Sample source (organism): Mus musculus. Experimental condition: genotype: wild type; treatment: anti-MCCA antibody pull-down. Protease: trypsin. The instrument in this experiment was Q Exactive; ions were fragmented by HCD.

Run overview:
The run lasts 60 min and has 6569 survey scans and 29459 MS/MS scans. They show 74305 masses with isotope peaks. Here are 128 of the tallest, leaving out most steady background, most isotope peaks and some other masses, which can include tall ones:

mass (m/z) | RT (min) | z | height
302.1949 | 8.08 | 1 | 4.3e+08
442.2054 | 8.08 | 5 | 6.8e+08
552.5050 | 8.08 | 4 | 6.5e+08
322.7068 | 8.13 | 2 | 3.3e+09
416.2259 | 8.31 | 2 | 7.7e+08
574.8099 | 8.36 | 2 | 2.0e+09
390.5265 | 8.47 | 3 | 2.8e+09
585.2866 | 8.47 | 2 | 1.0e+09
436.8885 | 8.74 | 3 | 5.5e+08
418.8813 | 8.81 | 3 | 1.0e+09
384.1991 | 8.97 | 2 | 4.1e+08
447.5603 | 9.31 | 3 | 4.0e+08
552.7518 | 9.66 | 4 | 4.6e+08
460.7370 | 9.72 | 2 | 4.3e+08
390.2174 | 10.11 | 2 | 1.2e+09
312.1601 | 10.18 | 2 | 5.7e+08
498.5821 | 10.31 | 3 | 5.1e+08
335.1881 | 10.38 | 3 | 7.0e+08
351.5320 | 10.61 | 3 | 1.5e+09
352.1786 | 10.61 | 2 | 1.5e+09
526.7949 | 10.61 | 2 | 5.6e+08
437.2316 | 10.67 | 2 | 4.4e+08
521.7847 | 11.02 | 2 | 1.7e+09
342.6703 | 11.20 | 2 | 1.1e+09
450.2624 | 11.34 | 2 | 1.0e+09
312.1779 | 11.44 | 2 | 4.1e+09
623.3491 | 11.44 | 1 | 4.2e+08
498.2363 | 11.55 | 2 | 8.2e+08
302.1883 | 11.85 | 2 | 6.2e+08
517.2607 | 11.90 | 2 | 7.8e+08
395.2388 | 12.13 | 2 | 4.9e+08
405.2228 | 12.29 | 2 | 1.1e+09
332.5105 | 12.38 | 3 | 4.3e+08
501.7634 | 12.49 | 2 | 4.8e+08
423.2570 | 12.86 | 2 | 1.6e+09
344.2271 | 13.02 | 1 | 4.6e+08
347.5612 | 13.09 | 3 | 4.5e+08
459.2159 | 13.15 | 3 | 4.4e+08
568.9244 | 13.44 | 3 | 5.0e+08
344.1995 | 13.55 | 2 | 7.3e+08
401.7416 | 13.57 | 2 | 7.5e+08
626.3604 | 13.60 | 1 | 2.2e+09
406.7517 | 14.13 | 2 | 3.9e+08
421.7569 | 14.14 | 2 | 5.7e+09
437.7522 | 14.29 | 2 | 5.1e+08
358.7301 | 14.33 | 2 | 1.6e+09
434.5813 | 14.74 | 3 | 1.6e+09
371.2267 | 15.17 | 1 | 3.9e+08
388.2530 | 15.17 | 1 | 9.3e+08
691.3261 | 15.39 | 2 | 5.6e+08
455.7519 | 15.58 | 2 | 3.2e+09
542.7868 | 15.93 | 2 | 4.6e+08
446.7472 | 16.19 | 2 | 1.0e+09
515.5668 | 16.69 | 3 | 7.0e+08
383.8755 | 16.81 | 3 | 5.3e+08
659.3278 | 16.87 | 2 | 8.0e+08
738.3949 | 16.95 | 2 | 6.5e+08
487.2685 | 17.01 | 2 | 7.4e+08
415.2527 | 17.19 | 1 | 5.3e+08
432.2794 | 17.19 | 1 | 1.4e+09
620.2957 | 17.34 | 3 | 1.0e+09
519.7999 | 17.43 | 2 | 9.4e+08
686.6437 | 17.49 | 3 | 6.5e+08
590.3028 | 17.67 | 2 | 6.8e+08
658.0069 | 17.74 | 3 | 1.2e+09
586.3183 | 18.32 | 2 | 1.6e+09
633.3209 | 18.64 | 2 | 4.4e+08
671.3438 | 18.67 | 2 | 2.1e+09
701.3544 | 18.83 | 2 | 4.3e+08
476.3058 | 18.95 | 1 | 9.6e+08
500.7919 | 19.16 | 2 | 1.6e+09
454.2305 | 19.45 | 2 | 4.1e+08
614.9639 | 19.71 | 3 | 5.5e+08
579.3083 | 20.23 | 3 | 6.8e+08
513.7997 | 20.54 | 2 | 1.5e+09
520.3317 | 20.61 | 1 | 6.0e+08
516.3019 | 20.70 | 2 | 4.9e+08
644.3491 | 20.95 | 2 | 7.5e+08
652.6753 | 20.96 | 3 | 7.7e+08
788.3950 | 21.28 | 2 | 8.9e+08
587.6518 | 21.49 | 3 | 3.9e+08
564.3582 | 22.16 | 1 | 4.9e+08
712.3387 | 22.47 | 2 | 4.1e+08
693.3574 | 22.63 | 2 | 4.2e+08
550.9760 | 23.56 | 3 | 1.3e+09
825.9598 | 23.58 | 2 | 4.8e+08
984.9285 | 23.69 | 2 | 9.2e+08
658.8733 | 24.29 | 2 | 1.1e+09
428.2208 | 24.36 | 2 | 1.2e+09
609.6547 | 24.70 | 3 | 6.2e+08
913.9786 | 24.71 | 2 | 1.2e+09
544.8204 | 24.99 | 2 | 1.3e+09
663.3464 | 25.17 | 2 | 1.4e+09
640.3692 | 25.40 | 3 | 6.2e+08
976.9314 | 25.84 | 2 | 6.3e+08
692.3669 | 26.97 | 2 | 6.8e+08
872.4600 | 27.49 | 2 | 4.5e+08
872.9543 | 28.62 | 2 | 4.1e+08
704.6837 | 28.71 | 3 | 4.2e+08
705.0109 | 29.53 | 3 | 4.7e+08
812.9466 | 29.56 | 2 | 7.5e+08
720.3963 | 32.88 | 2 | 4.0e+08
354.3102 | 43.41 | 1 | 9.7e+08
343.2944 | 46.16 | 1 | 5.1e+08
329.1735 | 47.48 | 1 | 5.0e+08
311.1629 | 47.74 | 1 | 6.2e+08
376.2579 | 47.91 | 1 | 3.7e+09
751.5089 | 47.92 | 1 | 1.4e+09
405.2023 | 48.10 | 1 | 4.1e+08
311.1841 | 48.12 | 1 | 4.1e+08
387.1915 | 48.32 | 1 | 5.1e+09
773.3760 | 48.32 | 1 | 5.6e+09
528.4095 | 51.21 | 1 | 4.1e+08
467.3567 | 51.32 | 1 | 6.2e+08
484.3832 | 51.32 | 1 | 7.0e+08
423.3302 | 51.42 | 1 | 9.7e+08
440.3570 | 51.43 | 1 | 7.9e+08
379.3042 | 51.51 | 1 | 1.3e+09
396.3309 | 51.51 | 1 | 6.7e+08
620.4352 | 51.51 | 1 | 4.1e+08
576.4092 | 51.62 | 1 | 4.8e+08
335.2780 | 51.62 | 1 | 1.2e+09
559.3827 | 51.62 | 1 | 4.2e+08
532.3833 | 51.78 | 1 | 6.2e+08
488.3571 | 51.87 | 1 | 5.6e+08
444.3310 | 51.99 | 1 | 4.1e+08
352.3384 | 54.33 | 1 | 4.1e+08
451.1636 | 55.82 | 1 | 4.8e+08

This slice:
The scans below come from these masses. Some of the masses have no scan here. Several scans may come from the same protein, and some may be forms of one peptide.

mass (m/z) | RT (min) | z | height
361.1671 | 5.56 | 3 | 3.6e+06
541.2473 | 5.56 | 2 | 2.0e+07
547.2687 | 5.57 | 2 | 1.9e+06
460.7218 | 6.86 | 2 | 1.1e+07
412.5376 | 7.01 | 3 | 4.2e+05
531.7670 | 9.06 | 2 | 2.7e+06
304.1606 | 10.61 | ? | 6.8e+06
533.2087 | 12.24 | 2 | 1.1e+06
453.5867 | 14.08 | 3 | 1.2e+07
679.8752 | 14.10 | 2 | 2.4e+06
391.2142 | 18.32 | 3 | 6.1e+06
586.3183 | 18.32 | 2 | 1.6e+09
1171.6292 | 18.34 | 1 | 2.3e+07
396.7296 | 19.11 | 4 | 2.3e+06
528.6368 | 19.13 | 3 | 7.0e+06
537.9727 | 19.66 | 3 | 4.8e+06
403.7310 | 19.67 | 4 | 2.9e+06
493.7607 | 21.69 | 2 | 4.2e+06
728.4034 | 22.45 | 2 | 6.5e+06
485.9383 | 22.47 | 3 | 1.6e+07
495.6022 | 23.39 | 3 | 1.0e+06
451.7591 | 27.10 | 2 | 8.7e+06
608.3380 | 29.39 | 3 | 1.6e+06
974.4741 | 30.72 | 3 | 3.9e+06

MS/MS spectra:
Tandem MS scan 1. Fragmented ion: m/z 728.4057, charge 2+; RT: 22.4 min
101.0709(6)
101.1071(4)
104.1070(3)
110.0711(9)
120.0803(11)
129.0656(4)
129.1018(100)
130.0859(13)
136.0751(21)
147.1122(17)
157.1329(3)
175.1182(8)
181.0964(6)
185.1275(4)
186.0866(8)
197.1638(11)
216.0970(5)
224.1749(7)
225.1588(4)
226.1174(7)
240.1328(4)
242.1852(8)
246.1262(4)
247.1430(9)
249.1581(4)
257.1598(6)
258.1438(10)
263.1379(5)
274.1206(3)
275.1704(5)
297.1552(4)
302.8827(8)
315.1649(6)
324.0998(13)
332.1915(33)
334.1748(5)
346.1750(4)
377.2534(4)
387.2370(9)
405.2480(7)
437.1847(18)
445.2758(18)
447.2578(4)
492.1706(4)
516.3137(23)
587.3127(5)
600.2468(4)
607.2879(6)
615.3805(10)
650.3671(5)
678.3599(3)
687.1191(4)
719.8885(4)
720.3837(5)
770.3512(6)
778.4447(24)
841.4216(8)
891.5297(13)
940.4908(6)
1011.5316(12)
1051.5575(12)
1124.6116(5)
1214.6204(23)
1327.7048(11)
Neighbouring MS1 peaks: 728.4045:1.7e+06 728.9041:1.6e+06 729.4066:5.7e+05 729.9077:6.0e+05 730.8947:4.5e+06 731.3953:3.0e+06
Matched peaks:
y1: 147.1122
y2: 275.1704
y3: 332.1915
y4: 445.2758
y5: 516.3137
y6: 615.3805
y7: 778.4447
y8: 891.5297
y9: 1051.5575
y10: 1214.6204
y11: 1327.7048
b2: 242.1852
b3: 405.2480
b5: 678.3599
b6: 841.4216
b7: 940.4908
b8: 1011.5316
b9: 1124.6116
y1-H2O: 129.1018
y1-NH3: 130.0859
y2-H2O: 257.1598
y2-NH3: 258.1438
y3-NH3: 315.1649
b2-H2O: 224.1749
b2-NH3: 225.1588
b3-H2O: 387.2370
a1: 101.1071
a3: 377.2534
a5: 650.3671
prec-NH3(2+): 719.8885
int(AI-CO): 157.1329
int(AI): 185.1275
int(GQ): 186.0866
int(C(cam)I-CO): 246.1262
int(YV): 263.1379
int(C(cam)I): 274.1206
int(YC(cam)): 324.0998
int(YVA): 334.1748
int(LYC(cam)): 437.1847
int(IYVA): 447.2578
int(YC(cam)IY): 600.2468
Q immonium: 101.0709
Y immonium: 136.0751
prec-NH3(2+) M+1: 720.3837
Best hit: KLYC(cam)IYVAIGQK
Estimated probability: 99%
Competing matches: none found
Source protein: ATP synthase F(1) complex subunit alpha, mitochondrial (Atp5f1a, Q03265)

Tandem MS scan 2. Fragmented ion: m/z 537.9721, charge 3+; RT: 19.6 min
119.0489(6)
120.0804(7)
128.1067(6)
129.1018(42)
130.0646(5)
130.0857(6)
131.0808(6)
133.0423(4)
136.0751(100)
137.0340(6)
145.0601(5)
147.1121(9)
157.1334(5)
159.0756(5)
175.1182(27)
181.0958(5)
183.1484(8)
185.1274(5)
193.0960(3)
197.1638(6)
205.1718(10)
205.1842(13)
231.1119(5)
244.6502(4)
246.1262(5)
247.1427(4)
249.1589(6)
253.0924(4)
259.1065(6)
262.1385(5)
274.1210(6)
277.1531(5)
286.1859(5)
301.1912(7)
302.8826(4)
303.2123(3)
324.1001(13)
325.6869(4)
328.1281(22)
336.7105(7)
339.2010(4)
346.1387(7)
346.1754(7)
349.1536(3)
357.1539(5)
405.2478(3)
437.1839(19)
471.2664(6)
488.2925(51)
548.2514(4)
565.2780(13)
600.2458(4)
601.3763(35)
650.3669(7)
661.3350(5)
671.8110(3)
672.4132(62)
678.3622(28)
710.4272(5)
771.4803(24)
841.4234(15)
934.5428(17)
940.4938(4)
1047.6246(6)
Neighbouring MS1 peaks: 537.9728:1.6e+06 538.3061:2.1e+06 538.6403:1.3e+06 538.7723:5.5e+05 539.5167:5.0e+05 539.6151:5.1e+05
Against scan 1, this peptide measures about 156.10 Da heavier. The peaks in common include scan 1's b3, b5, b6 and b7. Shifted by that mass: scan 1's y1 to 303.2123 (y2 here), y3 to 488.2925 (y4 here), y4 to 601.3763 (y5 here), y5 to 672.4132 (y6 here), y6 to 771.4803 (y7 here).
Matched peaks:
y1: 175.1182
y2: 303.2123
y4: 488.2925
y4(2+): 244.6502
y5: 601.3763
y5(2+): 301.1912
y6: 672.4132
y6(2+): 336.7105
y7: 771.4803
y8: 934.5428
y9: 1047.6246
b3: 405.2478
b4: 565.2780
b5: 678.3622
b6: 841.4234
b7: 940.4938
y2-NH3: 286.1859
y4-NH3: 471.2664
b4-NH3: 548.2514
b5-NH3: 661.3350
a5: 650.3669
int(AI-CO): 157.1334
int(AI): 185.1274
int(C(cam)I-CO): 246.1262
int(LY-CO): 249.1589
int(C(cam)I): 274.1210
int(LY): 277.1531
int(YC(cam)): 324.1001
int(LYC(cam)): 437.1839
int(YC(cam)IY): 600.2458
C(cam) immonium: 133.0423
Y immonium: 136.0751
Best hit: KLYC(cam)IYVAIGQKR
Estimated probability: 99%
Competing matches: none found
Source protein: ATP synthase F(1) complex subunit alpha, mitochondrial (Atp5f1a, Q03265)

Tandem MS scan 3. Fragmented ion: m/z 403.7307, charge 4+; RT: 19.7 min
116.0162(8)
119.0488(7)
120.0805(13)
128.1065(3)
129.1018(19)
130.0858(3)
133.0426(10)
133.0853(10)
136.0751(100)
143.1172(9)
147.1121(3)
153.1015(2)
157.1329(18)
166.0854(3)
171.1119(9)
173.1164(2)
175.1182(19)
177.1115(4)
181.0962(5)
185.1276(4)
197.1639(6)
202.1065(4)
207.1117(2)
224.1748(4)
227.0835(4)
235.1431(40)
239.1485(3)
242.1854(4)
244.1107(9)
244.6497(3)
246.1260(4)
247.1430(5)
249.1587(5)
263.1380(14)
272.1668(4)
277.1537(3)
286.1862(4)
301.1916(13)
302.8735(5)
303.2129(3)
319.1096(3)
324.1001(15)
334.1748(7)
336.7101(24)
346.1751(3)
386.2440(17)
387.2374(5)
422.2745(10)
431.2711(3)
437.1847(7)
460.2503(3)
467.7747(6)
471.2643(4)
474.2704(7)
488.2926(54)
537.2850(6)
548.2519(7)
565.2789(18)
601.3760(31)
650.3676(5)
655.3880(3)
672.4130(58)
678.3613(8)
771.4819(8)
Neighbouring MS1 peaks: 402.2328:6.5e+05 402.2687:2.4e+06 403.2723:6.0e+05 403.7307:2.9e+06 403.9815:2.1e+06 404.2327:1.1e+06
Same neutral mass as scan 2, at another charge and at about the same time. The peaks in common include scan 2's y2, y4, y4(2+), y5, y5(2+), y6, y6(2+) and y7.
Matched peaks:
y1: 175.1182
y2: 303.2129
y3: 431.2711
y4: 488.2926
y4(2+): 244.6497
y5: 601.3760
y5(2+): 301.1916
y6: 672.4130
y6(2+): 336.7101
y7: 771.4819
y7(2+): 386.2440
y8(2+): 467.7747
b2: 242.1854
b4: 565.2789
b5: 678.3613
y2-NH3: 286.1862
y4-NH3: 471.2643
y6-NH3: 655.3880
b2-H2O: 224.1748
b3-H2O: 387.2374
b4-NH3: 548.2519
a4: 537.2850
a5: 650.3676
int(VA-CO): 143.1172
int(AI-CO): 157.1329
int(VA): 171.1119
int(AI): 185.1276
int(YV-CO): 235.1431
int(LY-CO): 249.1587
int(YV): 263.1380
int(LY): 277.1537
int(YC(cam)): 324.1001
int(YVA): 334.1748
int(LYC(cam)): 437.1847
C(cam) immonium: 133.0426
Y immonium: 136.0751
Best hit: KLYC(cam)IYVAIGQKR
Estimated probability: 99%
Competing matches: none found
Source protein: ATP synthase F(1) complex subunit alpha, mitochondrial (Atp5f1a, Q03265)

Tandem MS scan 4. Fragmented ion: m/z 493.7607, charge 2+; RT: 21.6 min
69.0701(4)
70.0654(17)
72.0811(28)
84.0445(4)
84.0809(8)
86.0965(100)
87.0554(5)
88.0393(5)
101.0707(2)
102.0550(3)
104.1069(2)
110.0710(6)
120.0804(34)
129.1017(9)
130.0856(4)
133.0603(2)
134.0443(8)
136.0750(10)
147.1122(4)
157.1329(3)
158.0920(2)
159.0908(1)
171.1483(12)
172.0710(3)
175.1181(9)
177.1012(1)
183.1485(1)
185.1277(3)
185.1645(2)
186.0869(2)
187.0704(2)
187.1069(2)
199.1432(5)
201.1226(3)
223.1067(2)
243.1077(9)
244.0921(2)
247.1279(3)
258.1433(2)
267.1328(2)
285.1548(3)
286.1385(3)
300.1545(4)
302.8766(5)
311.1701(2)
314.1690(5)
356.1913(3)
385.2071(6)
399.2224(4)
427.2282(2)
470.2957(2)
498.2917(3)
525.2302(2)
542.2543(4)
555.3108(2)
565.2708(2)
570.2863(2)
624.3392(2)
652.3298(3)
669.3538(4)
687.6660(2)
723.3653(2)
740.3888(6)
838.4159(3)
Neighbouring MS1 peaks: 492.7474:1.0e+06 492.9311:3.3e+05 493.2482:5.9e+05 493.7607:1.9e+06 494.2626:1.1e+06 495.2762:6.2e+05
Matched peaks:
y1: 134.0443
y2: 247.1279
b2: 199.1432
b3: 314.1690
b4: 385.2071
b5: 498.2917
b6: 555.3108
b7: 669.3538
b8: 740.3888
y3-H2O: 300.1545
b7-NH3: 652.3298
b8-NH3: 723.3653
a2: 171.1483
a5: 470.2957
int(AL-CO): 157.1329
int(NA-CO): 158.0920
int(GN): 172.0710
int(AL): 185.1277
int(NA): 186.0869
int(DA): 187.0704
int(GNA): 243.1077
int(LGN): 285.1548
int(VDA): 286.1385
int(ALGN): 356.1913
int(VDAL): 399.2224
V immonium: 72.0811
L/I immonium: 86.0965
N immonium: 87.0554
D immonium: 88.0393
Best hit: VVDALGNAID
Estimated probability: 99%
Competing matches: none found
Source protein: ATP synthase F(1) complex subunit alpha, mitochondrial (Atp5f1a, Q03265)

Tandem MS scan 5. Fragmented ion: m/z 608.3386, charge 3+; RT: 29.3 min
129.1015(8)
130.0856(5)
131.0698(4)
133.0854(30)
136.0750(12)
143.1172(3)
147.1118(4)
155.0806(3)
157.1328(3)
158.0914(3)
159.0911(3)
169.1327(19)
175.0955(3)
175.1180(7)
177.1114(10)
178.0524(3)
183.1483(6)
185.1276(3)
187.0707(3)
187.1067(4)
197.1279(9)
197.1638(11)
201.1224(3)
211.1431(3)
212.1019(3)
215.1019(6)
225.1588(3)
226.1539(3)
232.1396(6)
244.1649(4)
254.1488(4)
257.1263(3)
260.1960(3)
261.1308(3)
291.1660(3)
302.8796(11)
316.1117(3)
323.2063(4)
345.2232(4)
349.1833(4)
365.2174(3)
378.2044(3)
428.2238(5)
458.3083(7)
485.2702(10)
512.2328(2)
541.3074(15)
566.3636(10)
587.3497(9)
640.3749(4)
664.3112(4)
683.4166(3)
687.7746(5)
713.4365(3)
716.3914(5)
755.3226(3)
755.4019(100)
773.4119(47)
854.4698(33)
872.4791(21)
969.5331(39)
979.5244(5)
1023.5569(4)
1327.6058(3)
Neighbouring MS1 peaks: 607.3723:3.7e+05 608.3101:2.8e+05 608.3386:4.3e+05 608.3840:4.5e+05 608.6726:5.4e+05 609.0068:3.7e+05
Matched peaks:
y1: 175.1180
y2: 232.1396
y3: 345.2232
y4: 458.3083
y5: 587.3497
y6: 716.3914
y7: 773.4119
y8: 872.4791
y9: 969.5331
y9(2+): 485.2702
b4: 428.2238
b5: 541.3074
b6: 640.3749
b7: 755.4019
b7(2+): 378.2044
b8: 854.4698
y1-NH3: 158.0914
int(AI-CO): 157.1328
int(VP-CO): 169.1327
int(AI): 185.1276
int(GE): 187.0707
int(VD-CO): 187.1067
int(VP): 197.1279
int(VD): 215.1019
int(PVG): 254.1488
int(GEE): 316.1117
int(PVGEE): 512.2328
Best hit: (ac)-RTGAIVDVPVGEELLGR
Estimated probability: 80%
Competing matches: none found
Source protein: ATP synthase F(1) complex subunit alpha, mitochondrial (Atp5f1a, Q03265), if the peptide is right

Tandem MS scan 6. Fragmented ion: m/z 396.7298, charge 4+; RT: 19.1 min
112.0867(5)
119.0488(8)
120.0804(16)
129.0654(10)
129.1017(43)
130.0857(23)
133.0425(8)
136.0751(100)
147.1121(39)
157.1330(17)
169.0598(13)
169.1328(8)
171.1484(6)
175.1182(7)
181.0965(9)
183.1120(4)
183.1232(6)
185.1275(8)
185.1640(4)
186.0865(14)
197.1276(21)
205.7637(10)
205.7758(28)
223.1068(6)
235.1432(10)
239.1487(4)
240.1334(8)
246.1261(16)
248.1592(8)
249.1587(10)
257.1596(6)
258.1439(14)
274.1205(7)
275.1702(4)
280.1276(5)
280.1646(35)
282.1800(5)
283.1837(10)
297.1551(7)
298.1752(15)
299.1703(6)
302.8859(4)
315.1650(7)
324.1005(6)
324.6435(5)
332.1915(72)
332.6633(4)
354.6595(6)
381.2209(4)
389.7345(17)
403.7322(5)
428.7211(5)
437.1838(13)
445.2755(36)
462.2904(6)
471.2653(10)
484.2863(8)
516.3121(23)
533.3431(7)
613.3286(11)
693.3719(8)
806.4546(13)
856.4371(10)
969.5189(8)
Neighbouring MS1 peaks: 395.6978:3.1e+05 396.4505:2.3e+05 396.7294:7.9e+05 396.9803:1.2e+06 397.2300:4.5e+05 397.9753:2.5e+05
Compared with scan 1, the neutral mass is about 128.09 Da heavier. Recurring here: scan 1's y1, y2, y3, y4 and y5. Shifted by that mass: that scan's b3 to 533.3431 (b4 here), b5 to 806.4546 (b6 here), b6 to 969.5189 (b7 here).
Matched peaks:
y1: 147.1121
y2: 275.1702
y3: 332.1915
y4: 445.2755
y5: 516.3121
b2(2+): 129.1017
b4: 533.3431
b5: 693.3719
b6: 806.4546
b6(2+): 403.7322
b7: 969.5189
y1-NH3: 130.0857
y2-H2O: 257.1596
y2-NH3: 258.1439
y3-NH3: 315.1650
int(AI-CO): 157.1330
int(AI): 185.1275
int(GQ): 186.0865
int(C(cam)I-CO): 246.1261
int(C(cam)I): 274.1205
int(IGQ): 299.1703
int(YC(cam)): 324.1005
int(LYC(cam)): 437.1838
C(cam) immonium: 133.0425
Y immonium: 136.0751
Best hit: KKLYC(cam)IYVAIGQK
Estimated probability: 99%
Competing matches: none found
Source protein: ATP synthase F(1) complex subunit alpha, mitochondrial (Atp5f1a, Q03265)

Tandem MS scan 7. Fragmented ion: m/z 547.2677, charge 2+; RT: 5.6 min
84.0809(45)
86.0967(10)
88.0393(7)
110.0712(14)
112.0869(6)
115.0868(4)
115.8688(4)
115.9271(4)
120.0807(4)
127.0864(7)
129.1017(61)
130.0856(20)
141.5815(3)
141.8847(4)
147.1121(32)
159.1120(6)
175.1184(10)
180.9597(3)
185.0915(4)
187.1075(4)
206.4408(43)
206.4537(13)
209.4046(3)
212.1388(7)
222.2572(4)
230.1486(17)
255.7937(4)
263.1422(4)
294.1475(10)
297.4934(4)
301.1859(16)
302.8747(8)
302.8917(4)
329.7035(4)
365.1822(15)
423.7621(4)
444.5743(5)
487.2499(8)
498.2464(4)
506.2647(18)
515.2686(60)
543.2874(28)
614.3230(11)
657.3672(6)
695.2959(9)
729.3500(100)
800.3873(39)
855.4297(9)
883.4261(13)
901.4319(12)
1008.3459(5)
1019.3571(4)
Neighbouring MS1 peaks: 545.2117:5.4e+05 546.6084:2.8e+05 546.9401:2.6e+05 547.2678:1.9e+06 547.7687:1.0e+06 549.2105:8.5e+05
Matched peaks:
y1: 147.1121
y2: 294.1475
y3: 365.1822
b4: 543.2874
b5: 614.3230
b6: 729.3500
b7: 800.3873
y1-H2O: 129.1017
y1-NH3: 130.0856
y2-CH4SO: 230.1486
y3-CH4SO: 301.1859
y5-CH4SO: 487.2499
b4-H2O(2+): 263.1422
b8-CH4SO: 883.4261
prec-CH4SO(2+): 515.2686
K-NH3 immonium: 84.0809
L/I immonium: 86.0967
D immonium: 88.0393
R-NH3 immonium: 112.0869
Best hit: (cam)-RLTDADAM(ox)K
Estimated probability: 60%
Competing matches: RLTD(cam)ADAM(ox)K (prob. 5%)
Source protein: ATP synthase F(1) complex subunit alpha, mitochondrial (Atp5f1a, Q03265), if the peptide is right

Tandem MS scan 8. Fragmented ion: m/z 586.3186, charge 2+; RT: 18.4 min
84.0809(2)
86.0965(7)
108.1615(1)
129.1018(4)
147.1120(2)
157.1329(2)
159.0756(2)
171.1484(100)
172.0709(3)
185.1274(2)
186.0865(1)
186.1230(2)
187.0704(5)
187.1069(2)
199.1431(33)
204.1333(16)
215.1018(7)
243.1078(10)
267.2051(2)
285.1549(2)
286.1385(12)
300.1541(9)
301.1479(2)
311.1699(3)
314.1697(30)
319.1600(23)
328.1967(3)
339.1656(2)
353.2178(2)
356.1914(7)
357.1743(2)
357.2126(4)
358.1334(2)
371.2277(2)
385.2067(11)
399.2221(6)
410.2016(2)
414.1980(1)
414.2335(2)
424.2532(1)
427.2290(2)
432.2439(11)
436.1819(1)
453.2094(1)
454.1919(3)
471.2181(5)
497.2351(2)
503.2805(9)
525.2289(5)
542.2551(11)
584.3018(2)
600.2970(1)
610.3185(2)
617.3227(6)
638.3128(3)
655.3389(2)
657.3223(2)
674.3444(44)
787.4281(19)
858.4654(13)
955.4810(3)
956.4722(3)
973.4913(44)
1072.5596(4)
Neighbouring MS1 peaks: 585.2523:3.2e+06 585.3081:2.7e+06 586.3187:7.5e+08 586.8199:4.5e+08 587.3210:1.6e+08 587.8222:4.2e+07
Relative to scan 4, the neutral mass is about 185.12 Da heavier. Recurring here: scan 4's b2, b3 and b4. Shifted by that mass: scan 4's y1 to 319.1600 (y3 here), y2 to 432.2439 (y4 here).
Matched peaks:
y1: 147.1120
y2: 204.1333
y3: 319.1600
y4: 432.2439
y5: 503.2805
y6: 617.3227
y7: 674.3444
y8: 787.4281
y9: 858.4654
y10: 973.4913
y11: 1072.5596
b2: 199.1431
b3: 314.1697
b4: 385.2067
y1-H2O: 129.1018
y2-H2O: 186.1230
y2-NH3: 187.1069
y3-H2O: 301.1479
y4-H2O: 414.2335
y6-NH3: 600.2970
y7-NH3: 657.3223
y10-H2O: 955.4810
y10-NH3: 956.4722
a2: 171.1484
a4: 357.2126
int(AL-CO): 157.1329
int(DA-CO): 159.0756
int(GN): 172.0709
int(AL): 185.1274
int(NA): 186.0865
int(DA): 187.0704
int(VD): 215.1018
int(GNA): 243.1078
int(LGN): 285.1549
int(VDA): 286.1385
int(DAL): 300.1541
int(ALGN): 356.1914
int(DALG): 357.1743
int(VDAL): 399.2221
int(NAID): 414.1980
K-NH3 immonium: 84.0809
L/I immonium: 86.0965
Best hit: VVDALGNAIDGK
Estimated probability: 99%
Competing matches: none found
Source protein: ATP synthase F(1) complex subunit alpha, mitochondrial (Atp5f1a, Q03265)

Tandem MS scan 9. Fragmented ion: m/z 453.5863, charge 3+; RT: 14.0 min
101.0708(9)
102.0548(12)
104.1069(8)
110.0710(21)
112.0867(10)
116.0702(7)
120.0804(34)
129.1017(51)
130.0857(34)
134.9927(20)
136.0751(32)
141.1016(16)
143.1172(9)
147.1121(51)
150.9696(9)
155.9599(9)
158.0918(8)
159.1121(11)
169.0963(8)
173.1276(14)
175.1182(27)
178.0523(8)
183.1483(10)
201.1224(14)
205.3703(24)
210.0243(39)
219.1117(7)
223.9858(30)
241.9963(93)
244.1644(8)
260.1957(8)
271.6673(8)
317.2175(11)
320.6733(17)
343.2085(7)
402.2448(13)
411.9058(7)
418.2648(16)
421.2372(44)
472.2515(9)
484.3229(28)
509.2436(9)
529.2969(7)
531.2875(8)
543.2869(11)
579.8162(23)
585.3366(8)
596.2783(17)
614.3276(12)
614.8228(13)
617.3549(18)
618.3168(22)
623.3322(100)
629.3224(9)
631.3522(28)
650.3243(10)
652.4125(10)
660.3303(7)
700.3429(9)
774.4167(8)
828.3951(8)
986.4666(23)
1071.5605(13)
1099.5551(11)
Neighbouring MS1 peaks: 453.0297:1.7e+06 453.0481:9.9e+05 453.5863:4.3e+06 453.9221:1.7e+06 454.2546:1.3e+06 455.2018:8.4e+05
Matched peaks:
y1: 147.1121
y2: 260.1957
y3: 317.2175
y3(2+): 159.1121
y4: 418.2648
y7: 774.4167
y10(2+): 579.8162
y11(2+): 623.3322
b2: 201.1224
b5: 585.3366
b10: 1099.5551
y1-H2O: 129.1017
y1-NH3: 130.0857
y5-NH3: 529.2969
y6-NH3: 660.3303
y11-H2O(2+): 614.3276
y11-NH3(2+): 614.8228
a2: 173.1276
a10: 1071.5605
int(SVR): 343.2085
int(SVRE): 472.2515
Q immonium: 101.0708
E immonium: 102.0548
R-NH3 immonium: 112.0867
Best hit: ISVREPMQTGIK
Estimated probability: 99%
Competing matches: none found
Source protein: ATP synthase F(1) complex subunit alpha, mitochondrial (Atp5f1a, Q03265)

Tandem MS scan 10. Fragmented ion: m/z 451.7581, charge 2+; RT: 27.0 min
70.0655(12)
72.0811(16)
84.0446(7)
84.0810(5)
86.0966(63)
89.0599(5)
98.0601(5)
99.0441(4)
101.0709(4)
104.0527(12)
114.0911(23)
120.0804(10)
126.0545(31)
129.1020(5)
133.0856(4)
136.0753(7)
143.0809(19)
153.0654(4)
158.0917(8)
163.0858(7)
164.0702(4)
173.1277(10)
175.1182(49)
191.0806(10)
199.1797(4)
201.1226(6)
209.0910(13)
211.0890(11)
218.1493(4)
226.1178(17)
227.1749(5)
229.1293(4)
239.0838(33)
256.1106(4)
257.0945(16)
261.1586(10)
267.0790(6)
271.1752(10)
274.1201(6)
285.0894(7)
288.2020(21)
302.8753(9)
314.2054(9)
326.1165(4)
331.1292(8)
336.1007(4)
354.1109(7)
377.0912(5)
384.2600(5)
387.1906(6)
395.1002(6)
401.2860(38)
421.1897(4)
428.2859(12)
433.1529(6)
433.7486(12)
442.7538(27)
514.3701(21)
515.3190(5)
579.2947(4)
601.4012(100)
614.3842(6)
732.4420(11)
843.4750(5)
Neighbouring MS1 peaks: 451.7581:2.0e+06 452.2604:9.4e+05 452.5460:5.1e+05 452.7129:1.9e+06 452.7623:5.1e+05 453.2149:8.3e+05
Matched peaks:
y1: 175.1182
y2: 288.2020
y3: 401.2860
y4: 514.3701
y5: 601.4012
y6: 732.4420
y1-NH3: 158.0917
y2-NH3: 271.1752
y3-NH3: 384.2600
b2-NH3: 285.0894
a1: 143.0809
a2: 274.1201
prec-H2O(2+): 442.7538
int(SL-CO): 173.1277
int(LL-CO): 199.1797
int(SL): 201.1226
int(LL): 227.1749
int(SLL): 314.2054
Q-NH3 immonium: 84.0446
L/I immonium: 86.0966
Q immonium: 101.0709
M immonium: 104.0527
Best hit: (ac)-QMSLLLR
Estimated probability: 85%
Competing matches: none found
Source protein: ATP synthase F(1) complex subunit alpha, mitochondrial (Atp5f1a, Q03265)

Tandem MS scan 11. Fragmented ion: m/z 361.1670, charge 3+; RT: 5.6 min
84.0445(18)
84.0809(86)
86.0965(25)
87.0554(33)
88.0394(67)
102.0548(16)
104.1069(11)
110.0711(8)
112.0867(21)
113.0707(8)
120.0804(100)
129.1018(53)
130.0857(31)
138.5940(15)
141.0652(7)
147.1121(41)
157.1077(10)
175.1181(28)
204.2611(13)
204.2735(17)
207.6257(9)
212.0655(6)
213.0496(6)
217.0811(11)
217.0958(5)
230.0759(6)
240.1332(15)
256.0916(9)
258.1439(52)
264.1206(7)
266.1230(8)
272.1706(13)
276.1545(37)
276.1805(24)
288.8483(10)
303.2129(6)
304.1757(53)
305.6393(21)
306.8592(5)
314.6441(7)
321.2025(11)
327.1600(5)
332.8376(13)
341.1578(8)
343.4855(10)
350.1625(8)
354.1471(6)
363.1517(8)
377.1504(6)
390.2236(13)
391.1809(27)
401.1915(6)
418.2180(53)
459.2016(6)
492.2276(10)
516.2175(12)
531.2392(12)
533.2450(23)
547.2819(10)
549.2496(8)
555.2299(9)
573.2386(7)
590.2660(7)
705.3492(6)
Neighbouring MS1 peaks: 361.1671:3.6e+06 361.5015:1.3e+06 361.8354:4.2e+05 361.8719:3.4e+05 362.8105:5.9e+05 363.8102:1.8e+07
Matched peaks:
y1: 147.1121
y2: 276.1545
y3: 391.1809
y4: 492.2276
y5: 549.2496
b2: 304.1757
b3: 418.2180
b4: 533.2450
b5: 590.2660
y1-H2O: 129.1018
y1-NH3: 130.0857
y2-H2O: 258.1439
y5-H2O: 531.2392
y5-H2O(2+): 266.1230
b3-NH3: 401.1915
b4-NH3: 516.2175
b5-NH3: 573.2386
a2: 276.1805
a3: 390.2236
int(TD): 217.0811
int(ND): 230.0759
E-H2O immonium: 84.0445
K-NH3 immonium: 84.0809
N immonium: 87.0554
D immonium: 88.0394
E immonium: 102.0548
R-NH3 immonium: 112.0867
F immonium: 120.0804
Best hit: RFNDGTDEK
Estimated probability: 99%
Competing matches: none found
Source protein: ATP synthase F(1) complex subunit alpha, mitochondrial (Atp5f1a, Q03265)

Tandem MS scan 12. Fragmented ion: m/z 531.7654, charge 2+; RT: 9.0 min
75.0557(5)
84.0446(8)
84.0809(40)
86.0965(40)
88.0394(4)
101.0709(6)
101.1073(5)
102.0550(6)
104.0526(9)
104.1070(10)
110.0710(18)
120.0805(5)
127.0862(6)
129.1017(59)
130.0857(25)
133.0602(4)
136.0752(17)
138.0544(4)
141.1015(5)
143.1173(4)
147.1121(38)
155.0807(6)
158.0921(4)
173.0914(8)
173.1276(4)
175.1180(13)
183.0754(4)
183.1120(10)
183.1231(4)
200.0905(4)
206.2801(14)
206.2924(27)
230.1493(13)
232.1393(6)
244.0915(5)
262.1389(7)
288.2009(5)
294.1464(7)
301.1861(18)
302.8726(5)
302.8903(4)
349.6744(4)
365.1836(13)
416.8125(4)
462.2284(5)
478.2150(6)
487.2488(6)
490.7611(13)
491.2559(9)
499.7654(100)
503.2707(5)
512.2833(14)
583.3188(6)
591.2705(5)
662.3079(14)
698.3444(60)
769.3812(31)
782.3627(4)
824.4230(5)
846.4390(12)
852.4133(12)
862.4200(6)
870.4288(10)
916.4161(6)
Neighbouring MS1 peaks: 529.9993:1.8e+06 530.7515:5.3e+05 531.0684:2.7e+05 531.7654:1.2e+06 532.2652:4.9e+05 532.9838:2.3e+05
Matched peaks:
y1: 147.1121
y2: 294.1464
y3: 365.1836
b1: 183.1231
b4: 512.2833
b5: 583.3188
b6: 698.3444
b6(2+): 349.6744
b7: 769.3812
b8: 916.4161
y1-H2O: 129.1017
y1-NH3: 130.0857
y2-CH4SO: 230.1493
y3-CH4SO: 301.1861
y5-CH4SO: 487.2488
b8-CH4SO: 852.4133
prec-CH4SO(2+): 499.7654
K-NH3 immonium: 84.0809
L/I immonium: 86.0965
D immonium: 88.0394
K immonium: 101.1073
M immonium: 104.0526
Best hit: (+26)-RLTDADAM(ox)K
Estimated probability: 75%
Competing matches: none found
Source protein: ATP synthase F(1) complex subunit alpha, mitochondrial (Atp5f1a, Q03265), if the peptide is right

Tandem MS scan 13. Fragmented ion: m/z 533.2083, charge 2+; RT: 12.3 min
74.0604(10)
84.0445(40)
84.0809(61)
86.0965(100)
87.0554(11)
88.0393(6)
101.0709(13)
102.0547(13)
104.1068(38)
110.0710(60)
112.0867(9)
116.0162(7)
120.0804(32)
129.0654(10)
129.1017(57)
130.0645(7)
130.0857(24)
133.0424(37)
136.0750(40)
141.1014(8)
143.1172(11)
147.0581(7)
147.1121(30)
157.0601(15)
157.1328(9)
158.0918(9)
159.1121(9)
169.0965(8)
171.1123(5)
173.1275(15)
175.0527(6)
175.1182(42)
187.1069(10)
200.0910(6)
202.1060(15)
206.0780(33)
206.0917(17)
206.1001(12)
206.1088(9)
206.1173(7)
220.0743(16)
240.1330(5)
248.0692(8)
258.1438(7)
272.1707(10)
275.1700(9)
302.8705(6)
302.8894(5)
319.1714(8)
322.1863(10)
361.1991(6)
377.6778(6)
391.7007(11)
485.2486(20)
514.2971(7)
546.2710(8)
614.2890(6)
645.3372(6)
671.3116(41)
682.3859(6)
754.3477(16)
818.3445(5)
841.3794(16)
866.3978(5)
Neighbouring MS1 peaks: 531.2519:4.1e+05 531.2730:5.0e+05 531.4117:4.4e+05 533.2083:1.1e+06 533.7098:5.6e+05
Matched peaks:
y1: 175.1182
y2: 322.1863
y3: 485.2486
y4: 614.2890
y5: 671.3116
y6: 818.3445
b2: 248.0692
y1-NH3: 158.0918
y6-CH4SO: 754.3477
y7-CH4SO: 841.3794
a1: 133.0424
a2: 220.0743
E-H2O immonium: 84.0445
E immonium: 102.0547
R-NH3 immonium: 112.0867
F immonium: 120.0804
Y immonium: 136.0750
Best hit: C(cam)SM(ox)GEYFR
Estimated probability: 99%
Competing matches: none found
Source protein: ATP synthase F(1) complex subunit alpha, mitochondrial (Atp5f1a, Q03265)

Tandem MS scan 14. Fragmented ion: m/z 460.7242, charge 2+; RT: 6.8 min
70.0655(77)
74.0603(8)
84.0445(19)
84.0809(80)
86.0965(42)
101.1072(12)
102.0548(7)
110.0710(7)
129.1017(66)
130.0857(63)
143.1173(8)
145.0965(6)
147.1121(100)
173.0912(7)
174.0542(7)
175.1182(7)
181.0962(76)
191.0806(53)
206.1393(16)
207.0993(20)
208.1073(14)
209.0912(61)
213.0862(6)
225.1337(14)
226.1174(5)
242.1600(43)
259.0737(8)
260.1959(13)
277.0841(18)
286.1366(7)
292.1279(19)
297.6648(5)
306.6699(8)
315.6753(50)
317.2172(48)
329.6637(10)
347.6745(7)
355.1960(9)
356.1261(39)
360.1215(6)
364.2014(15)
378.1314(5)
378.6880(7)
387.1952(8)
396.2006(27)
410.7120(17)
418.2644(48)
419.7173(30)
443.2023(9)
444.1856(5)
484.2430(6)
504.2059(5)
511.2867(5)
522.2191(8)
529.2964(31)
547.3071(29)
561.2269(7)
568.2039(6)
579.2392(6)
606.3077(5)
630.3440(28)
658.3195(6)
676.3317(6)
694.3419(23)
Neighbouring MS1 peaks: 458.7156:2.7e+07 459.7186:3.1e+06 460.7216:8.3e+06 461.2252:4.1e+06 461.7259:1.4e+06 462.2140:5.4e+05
Matched peaks:
y1: 147.1121
y2: 260.1959
y3: 317.2172
y4: 418.2644
y5: 547.3071
y6: 694.3419
y6(2+): 347.6745
y7(2+): 396.2006
y1-H2O: 129.1017
y1-NH3: 130.0857
y5-H2O: 529.2964
y6-CH4SO: 630.3440
y6-H2O: 676.3317
y6-CH4SO(2+): 315.6753
y7-CH4SO(2+): 364.2014
y7-H2O(2+): 387.1952
b2-H2O: 209.0912
b3-H2O: 356.1261
a1: 102.0548
int(M(ox)Q(deam)): 277.0841
int(M(ox)Q(deam)T-H2O): 360.1215
int(M(ox)Q(deam)T): 378.1314
P immonium: 70.0655
T immonium: 74.0603
E-H2O immonium: 84.0445
K-NH3 immonium: 84.0809
L/I immonium: 86.0965
K immonium: 101.1072
Best hit: EPM(ox)Q(deam)TGIK
Estimated probability: 50%
Competing matches: EPM(ox)Q(deam)TGLK (prob. 50%)
Source protein: ATP synthase F(1) complex subunit alpha, mitochondrial (Atp5f1a, Q03265)

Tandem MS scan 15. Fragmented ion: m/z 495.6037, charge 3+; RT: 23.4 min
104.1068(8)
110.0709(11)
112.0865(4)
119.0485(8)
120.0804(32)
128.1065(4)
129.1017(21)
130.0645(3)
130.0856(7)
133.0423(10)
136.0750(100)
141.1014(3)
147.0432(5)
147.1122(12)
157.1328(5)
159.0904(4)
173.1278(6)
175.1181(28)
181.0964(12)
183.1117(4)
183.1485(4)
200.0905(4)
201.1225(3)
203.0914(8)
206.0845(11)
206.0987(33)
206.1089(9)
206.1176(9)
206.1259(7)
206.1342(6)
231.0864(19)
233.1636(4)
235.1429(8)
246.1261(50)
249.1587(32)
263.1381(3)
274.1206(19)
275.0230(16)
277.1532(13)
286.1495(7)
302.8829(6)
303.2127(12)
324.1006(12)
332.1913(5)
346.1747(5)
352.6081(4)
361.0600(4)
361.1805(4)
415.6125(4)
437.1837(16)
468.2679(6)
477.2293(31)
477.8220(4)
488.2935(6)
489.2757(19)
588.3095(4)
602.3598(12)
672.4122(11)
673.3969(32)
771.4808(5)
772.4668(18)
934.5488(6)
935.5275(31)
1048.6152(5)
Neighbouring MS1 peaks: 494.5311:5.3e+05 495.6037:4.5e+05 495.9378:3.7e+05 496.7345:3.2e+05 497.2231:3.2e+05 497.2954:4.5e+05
Matched peaks:
y1: 175.1181
y2: 303.2127
y4: 489.2757
y5: 602.3598
y6: 673.3969
y7: 772.4668
y8: 935.5275
y8(2+): 468.2679
y9: 1048.6152
b2: 277.1532
b3: 437.1837
a2: 249.1587
R-NH3 immonium: 112.0865
C(cam) immonium: 133.0423
Y immonium: 136.0750
Best hit: LYC(cam)IYVAIGQ(deam)KR
Estimated probability: 95%
Competing matches: none found
Source protein: ATP synthase F(1) complex subunit alpha, mitochondrial (Atp5f1a, Q03265)

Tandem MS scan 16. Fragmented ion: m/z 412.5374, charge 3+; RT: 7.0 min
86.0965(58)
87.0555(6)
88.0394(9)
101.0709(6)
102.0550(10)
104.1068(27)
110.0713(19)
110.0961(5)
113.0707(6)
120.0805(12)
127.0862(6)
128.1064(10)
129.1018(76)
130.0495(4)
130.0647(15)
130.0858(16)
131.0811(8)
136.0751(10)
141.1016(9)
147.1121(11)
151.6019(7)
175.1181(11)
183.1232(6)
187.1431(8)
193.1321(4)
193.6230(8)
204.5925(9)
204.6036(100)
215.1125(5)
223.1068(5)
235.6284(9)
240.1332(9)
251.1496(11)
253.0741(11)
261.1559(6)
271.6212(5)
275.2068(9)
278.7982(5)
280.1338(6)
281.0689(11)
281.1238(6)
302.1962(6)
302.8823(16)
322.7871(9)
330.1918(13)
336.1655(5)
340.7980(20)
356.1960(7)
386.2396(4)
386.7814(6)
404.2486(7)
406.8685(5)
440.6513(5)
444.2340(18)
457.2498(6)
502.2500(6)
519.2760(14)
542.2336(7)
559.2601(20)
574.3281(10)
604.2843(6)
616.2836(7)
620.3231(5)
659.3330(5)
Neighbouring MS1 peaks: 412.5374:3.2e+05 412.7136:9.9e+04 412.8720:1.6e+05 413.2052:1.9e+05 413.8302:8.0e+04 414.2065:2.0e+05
Matched peaks:
y1: 147.1121
y2: 275.2068
y3: 404.2486
y4: 519.2760
y5: 620.3231
b1: 183.1232
b2: 330.1918
b3: 444.2340
b4: 559.2601
b4(2+): 280.1338
b5: 616.2836
y1-H2O: 129.1018
y1-NH3: 130.0858
y3-H2O: 386.2396
y3-H2O(2+): 193.6230
y4-NH3: 502.2500
y6-H2O: 659.3330
b4-NH3: 542.2336
b4-NH3(2+): 271.6212
a2: 302.1962
N immonium: 87.0555
D immonium: 88.0394
E immonium: 102.0550
F immonium: 120.0805
Best hit: (+26)-RFNDGTDEKK
Estimated probability: 85%
Competing matches: none found
Source protein: ATP synthase F(1) complex subunit alpha, mitochondrial (Atp5f1a, Q03265)

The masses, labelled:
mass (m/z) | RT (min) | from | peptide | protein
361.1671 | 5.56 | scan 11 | RFNDGTDEK | Atp5f1a
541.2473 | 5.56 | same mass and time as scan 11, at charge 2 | RFNDGTDEK | Atp5f1a
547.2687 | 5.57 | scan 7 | (cam)-RLTDADAM(ox)K (uncertain) | Atp5f1a, if the peptide is right
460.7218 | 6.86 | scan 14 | EPM(ox)Q(deam)TGIK (I or L uncertain) | Atp5f1a
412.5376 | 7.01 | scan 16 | (+26)-RFNDGTDEKK | Atp5f1a
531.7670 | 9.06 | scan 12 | (+26)-RLTDADAM(ox)K (uncertain) | Atp5f1a, if the peptide is right
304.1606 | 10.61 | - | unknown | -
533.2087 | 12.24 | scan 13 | C(cam)SM(ox)GEYFR | Atp5f1a
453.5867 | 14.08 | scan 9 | ISVREPMQTGIK | Atp5f1a
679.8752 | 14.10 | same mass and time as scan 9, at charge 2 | ISVREPMQTGIK | Atp5f1a
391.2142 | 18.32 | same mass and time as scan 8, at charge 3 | VVDALGNAIDGK | Atp5f1a
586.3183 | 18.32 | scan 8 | VVDALGNAIDGK | Atp5f1a
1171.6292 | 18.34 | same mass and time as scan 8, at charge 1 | VVDALGNAIDGK | Atp5f1a
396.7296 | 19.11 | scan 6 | KKLYC(cam)IYVAIGQK | Atp5f1a
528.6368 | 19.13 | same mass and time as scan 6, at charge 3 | KKLYC(cam)IYVAIGQK | Atp5f1a
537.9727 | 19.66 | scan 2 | KLYC(cam)IYVAIGQKR | Atp5f1a
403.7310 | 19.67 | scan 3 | KLYC(cam)IYVAIGQKR | Atp5f1a
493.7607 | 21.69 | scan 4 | VVDALGNAID | Atp5f1a
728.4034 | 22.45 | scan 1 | KLYC(cam)IYVAIGQK | Atp5f1a
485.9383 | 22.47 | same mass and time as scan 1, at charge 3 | KLYC(cam)IYVAIGQK | Atp5f1a
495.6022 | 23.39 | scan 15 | LYC(cam)IYVAIGQ(deam)KR | Atp5f1a
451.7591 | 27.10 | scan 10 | (ac)-QMSLLLR | Atp5f1a
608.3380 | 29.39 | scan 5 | (ac)-RTGAIVDVPVGEELLGR (uncertain) | Atp5f1a, if the peptide is right
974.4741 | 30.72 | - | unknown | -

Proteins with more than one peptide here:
- Scans 1, 2, 3, 4, 6, 8, 9, 10, 11, 13, 14, 15 and 16: 12 peptides of ATP synthase F(1) complex subunit alpha, mitochondrial (Atp5f1a, Q03265). These scans cover residues 150-161, 183-194, 231-253, 294-301 and 323-329 of its 553 residues. Scans 5, 7 and 12 may belong here too.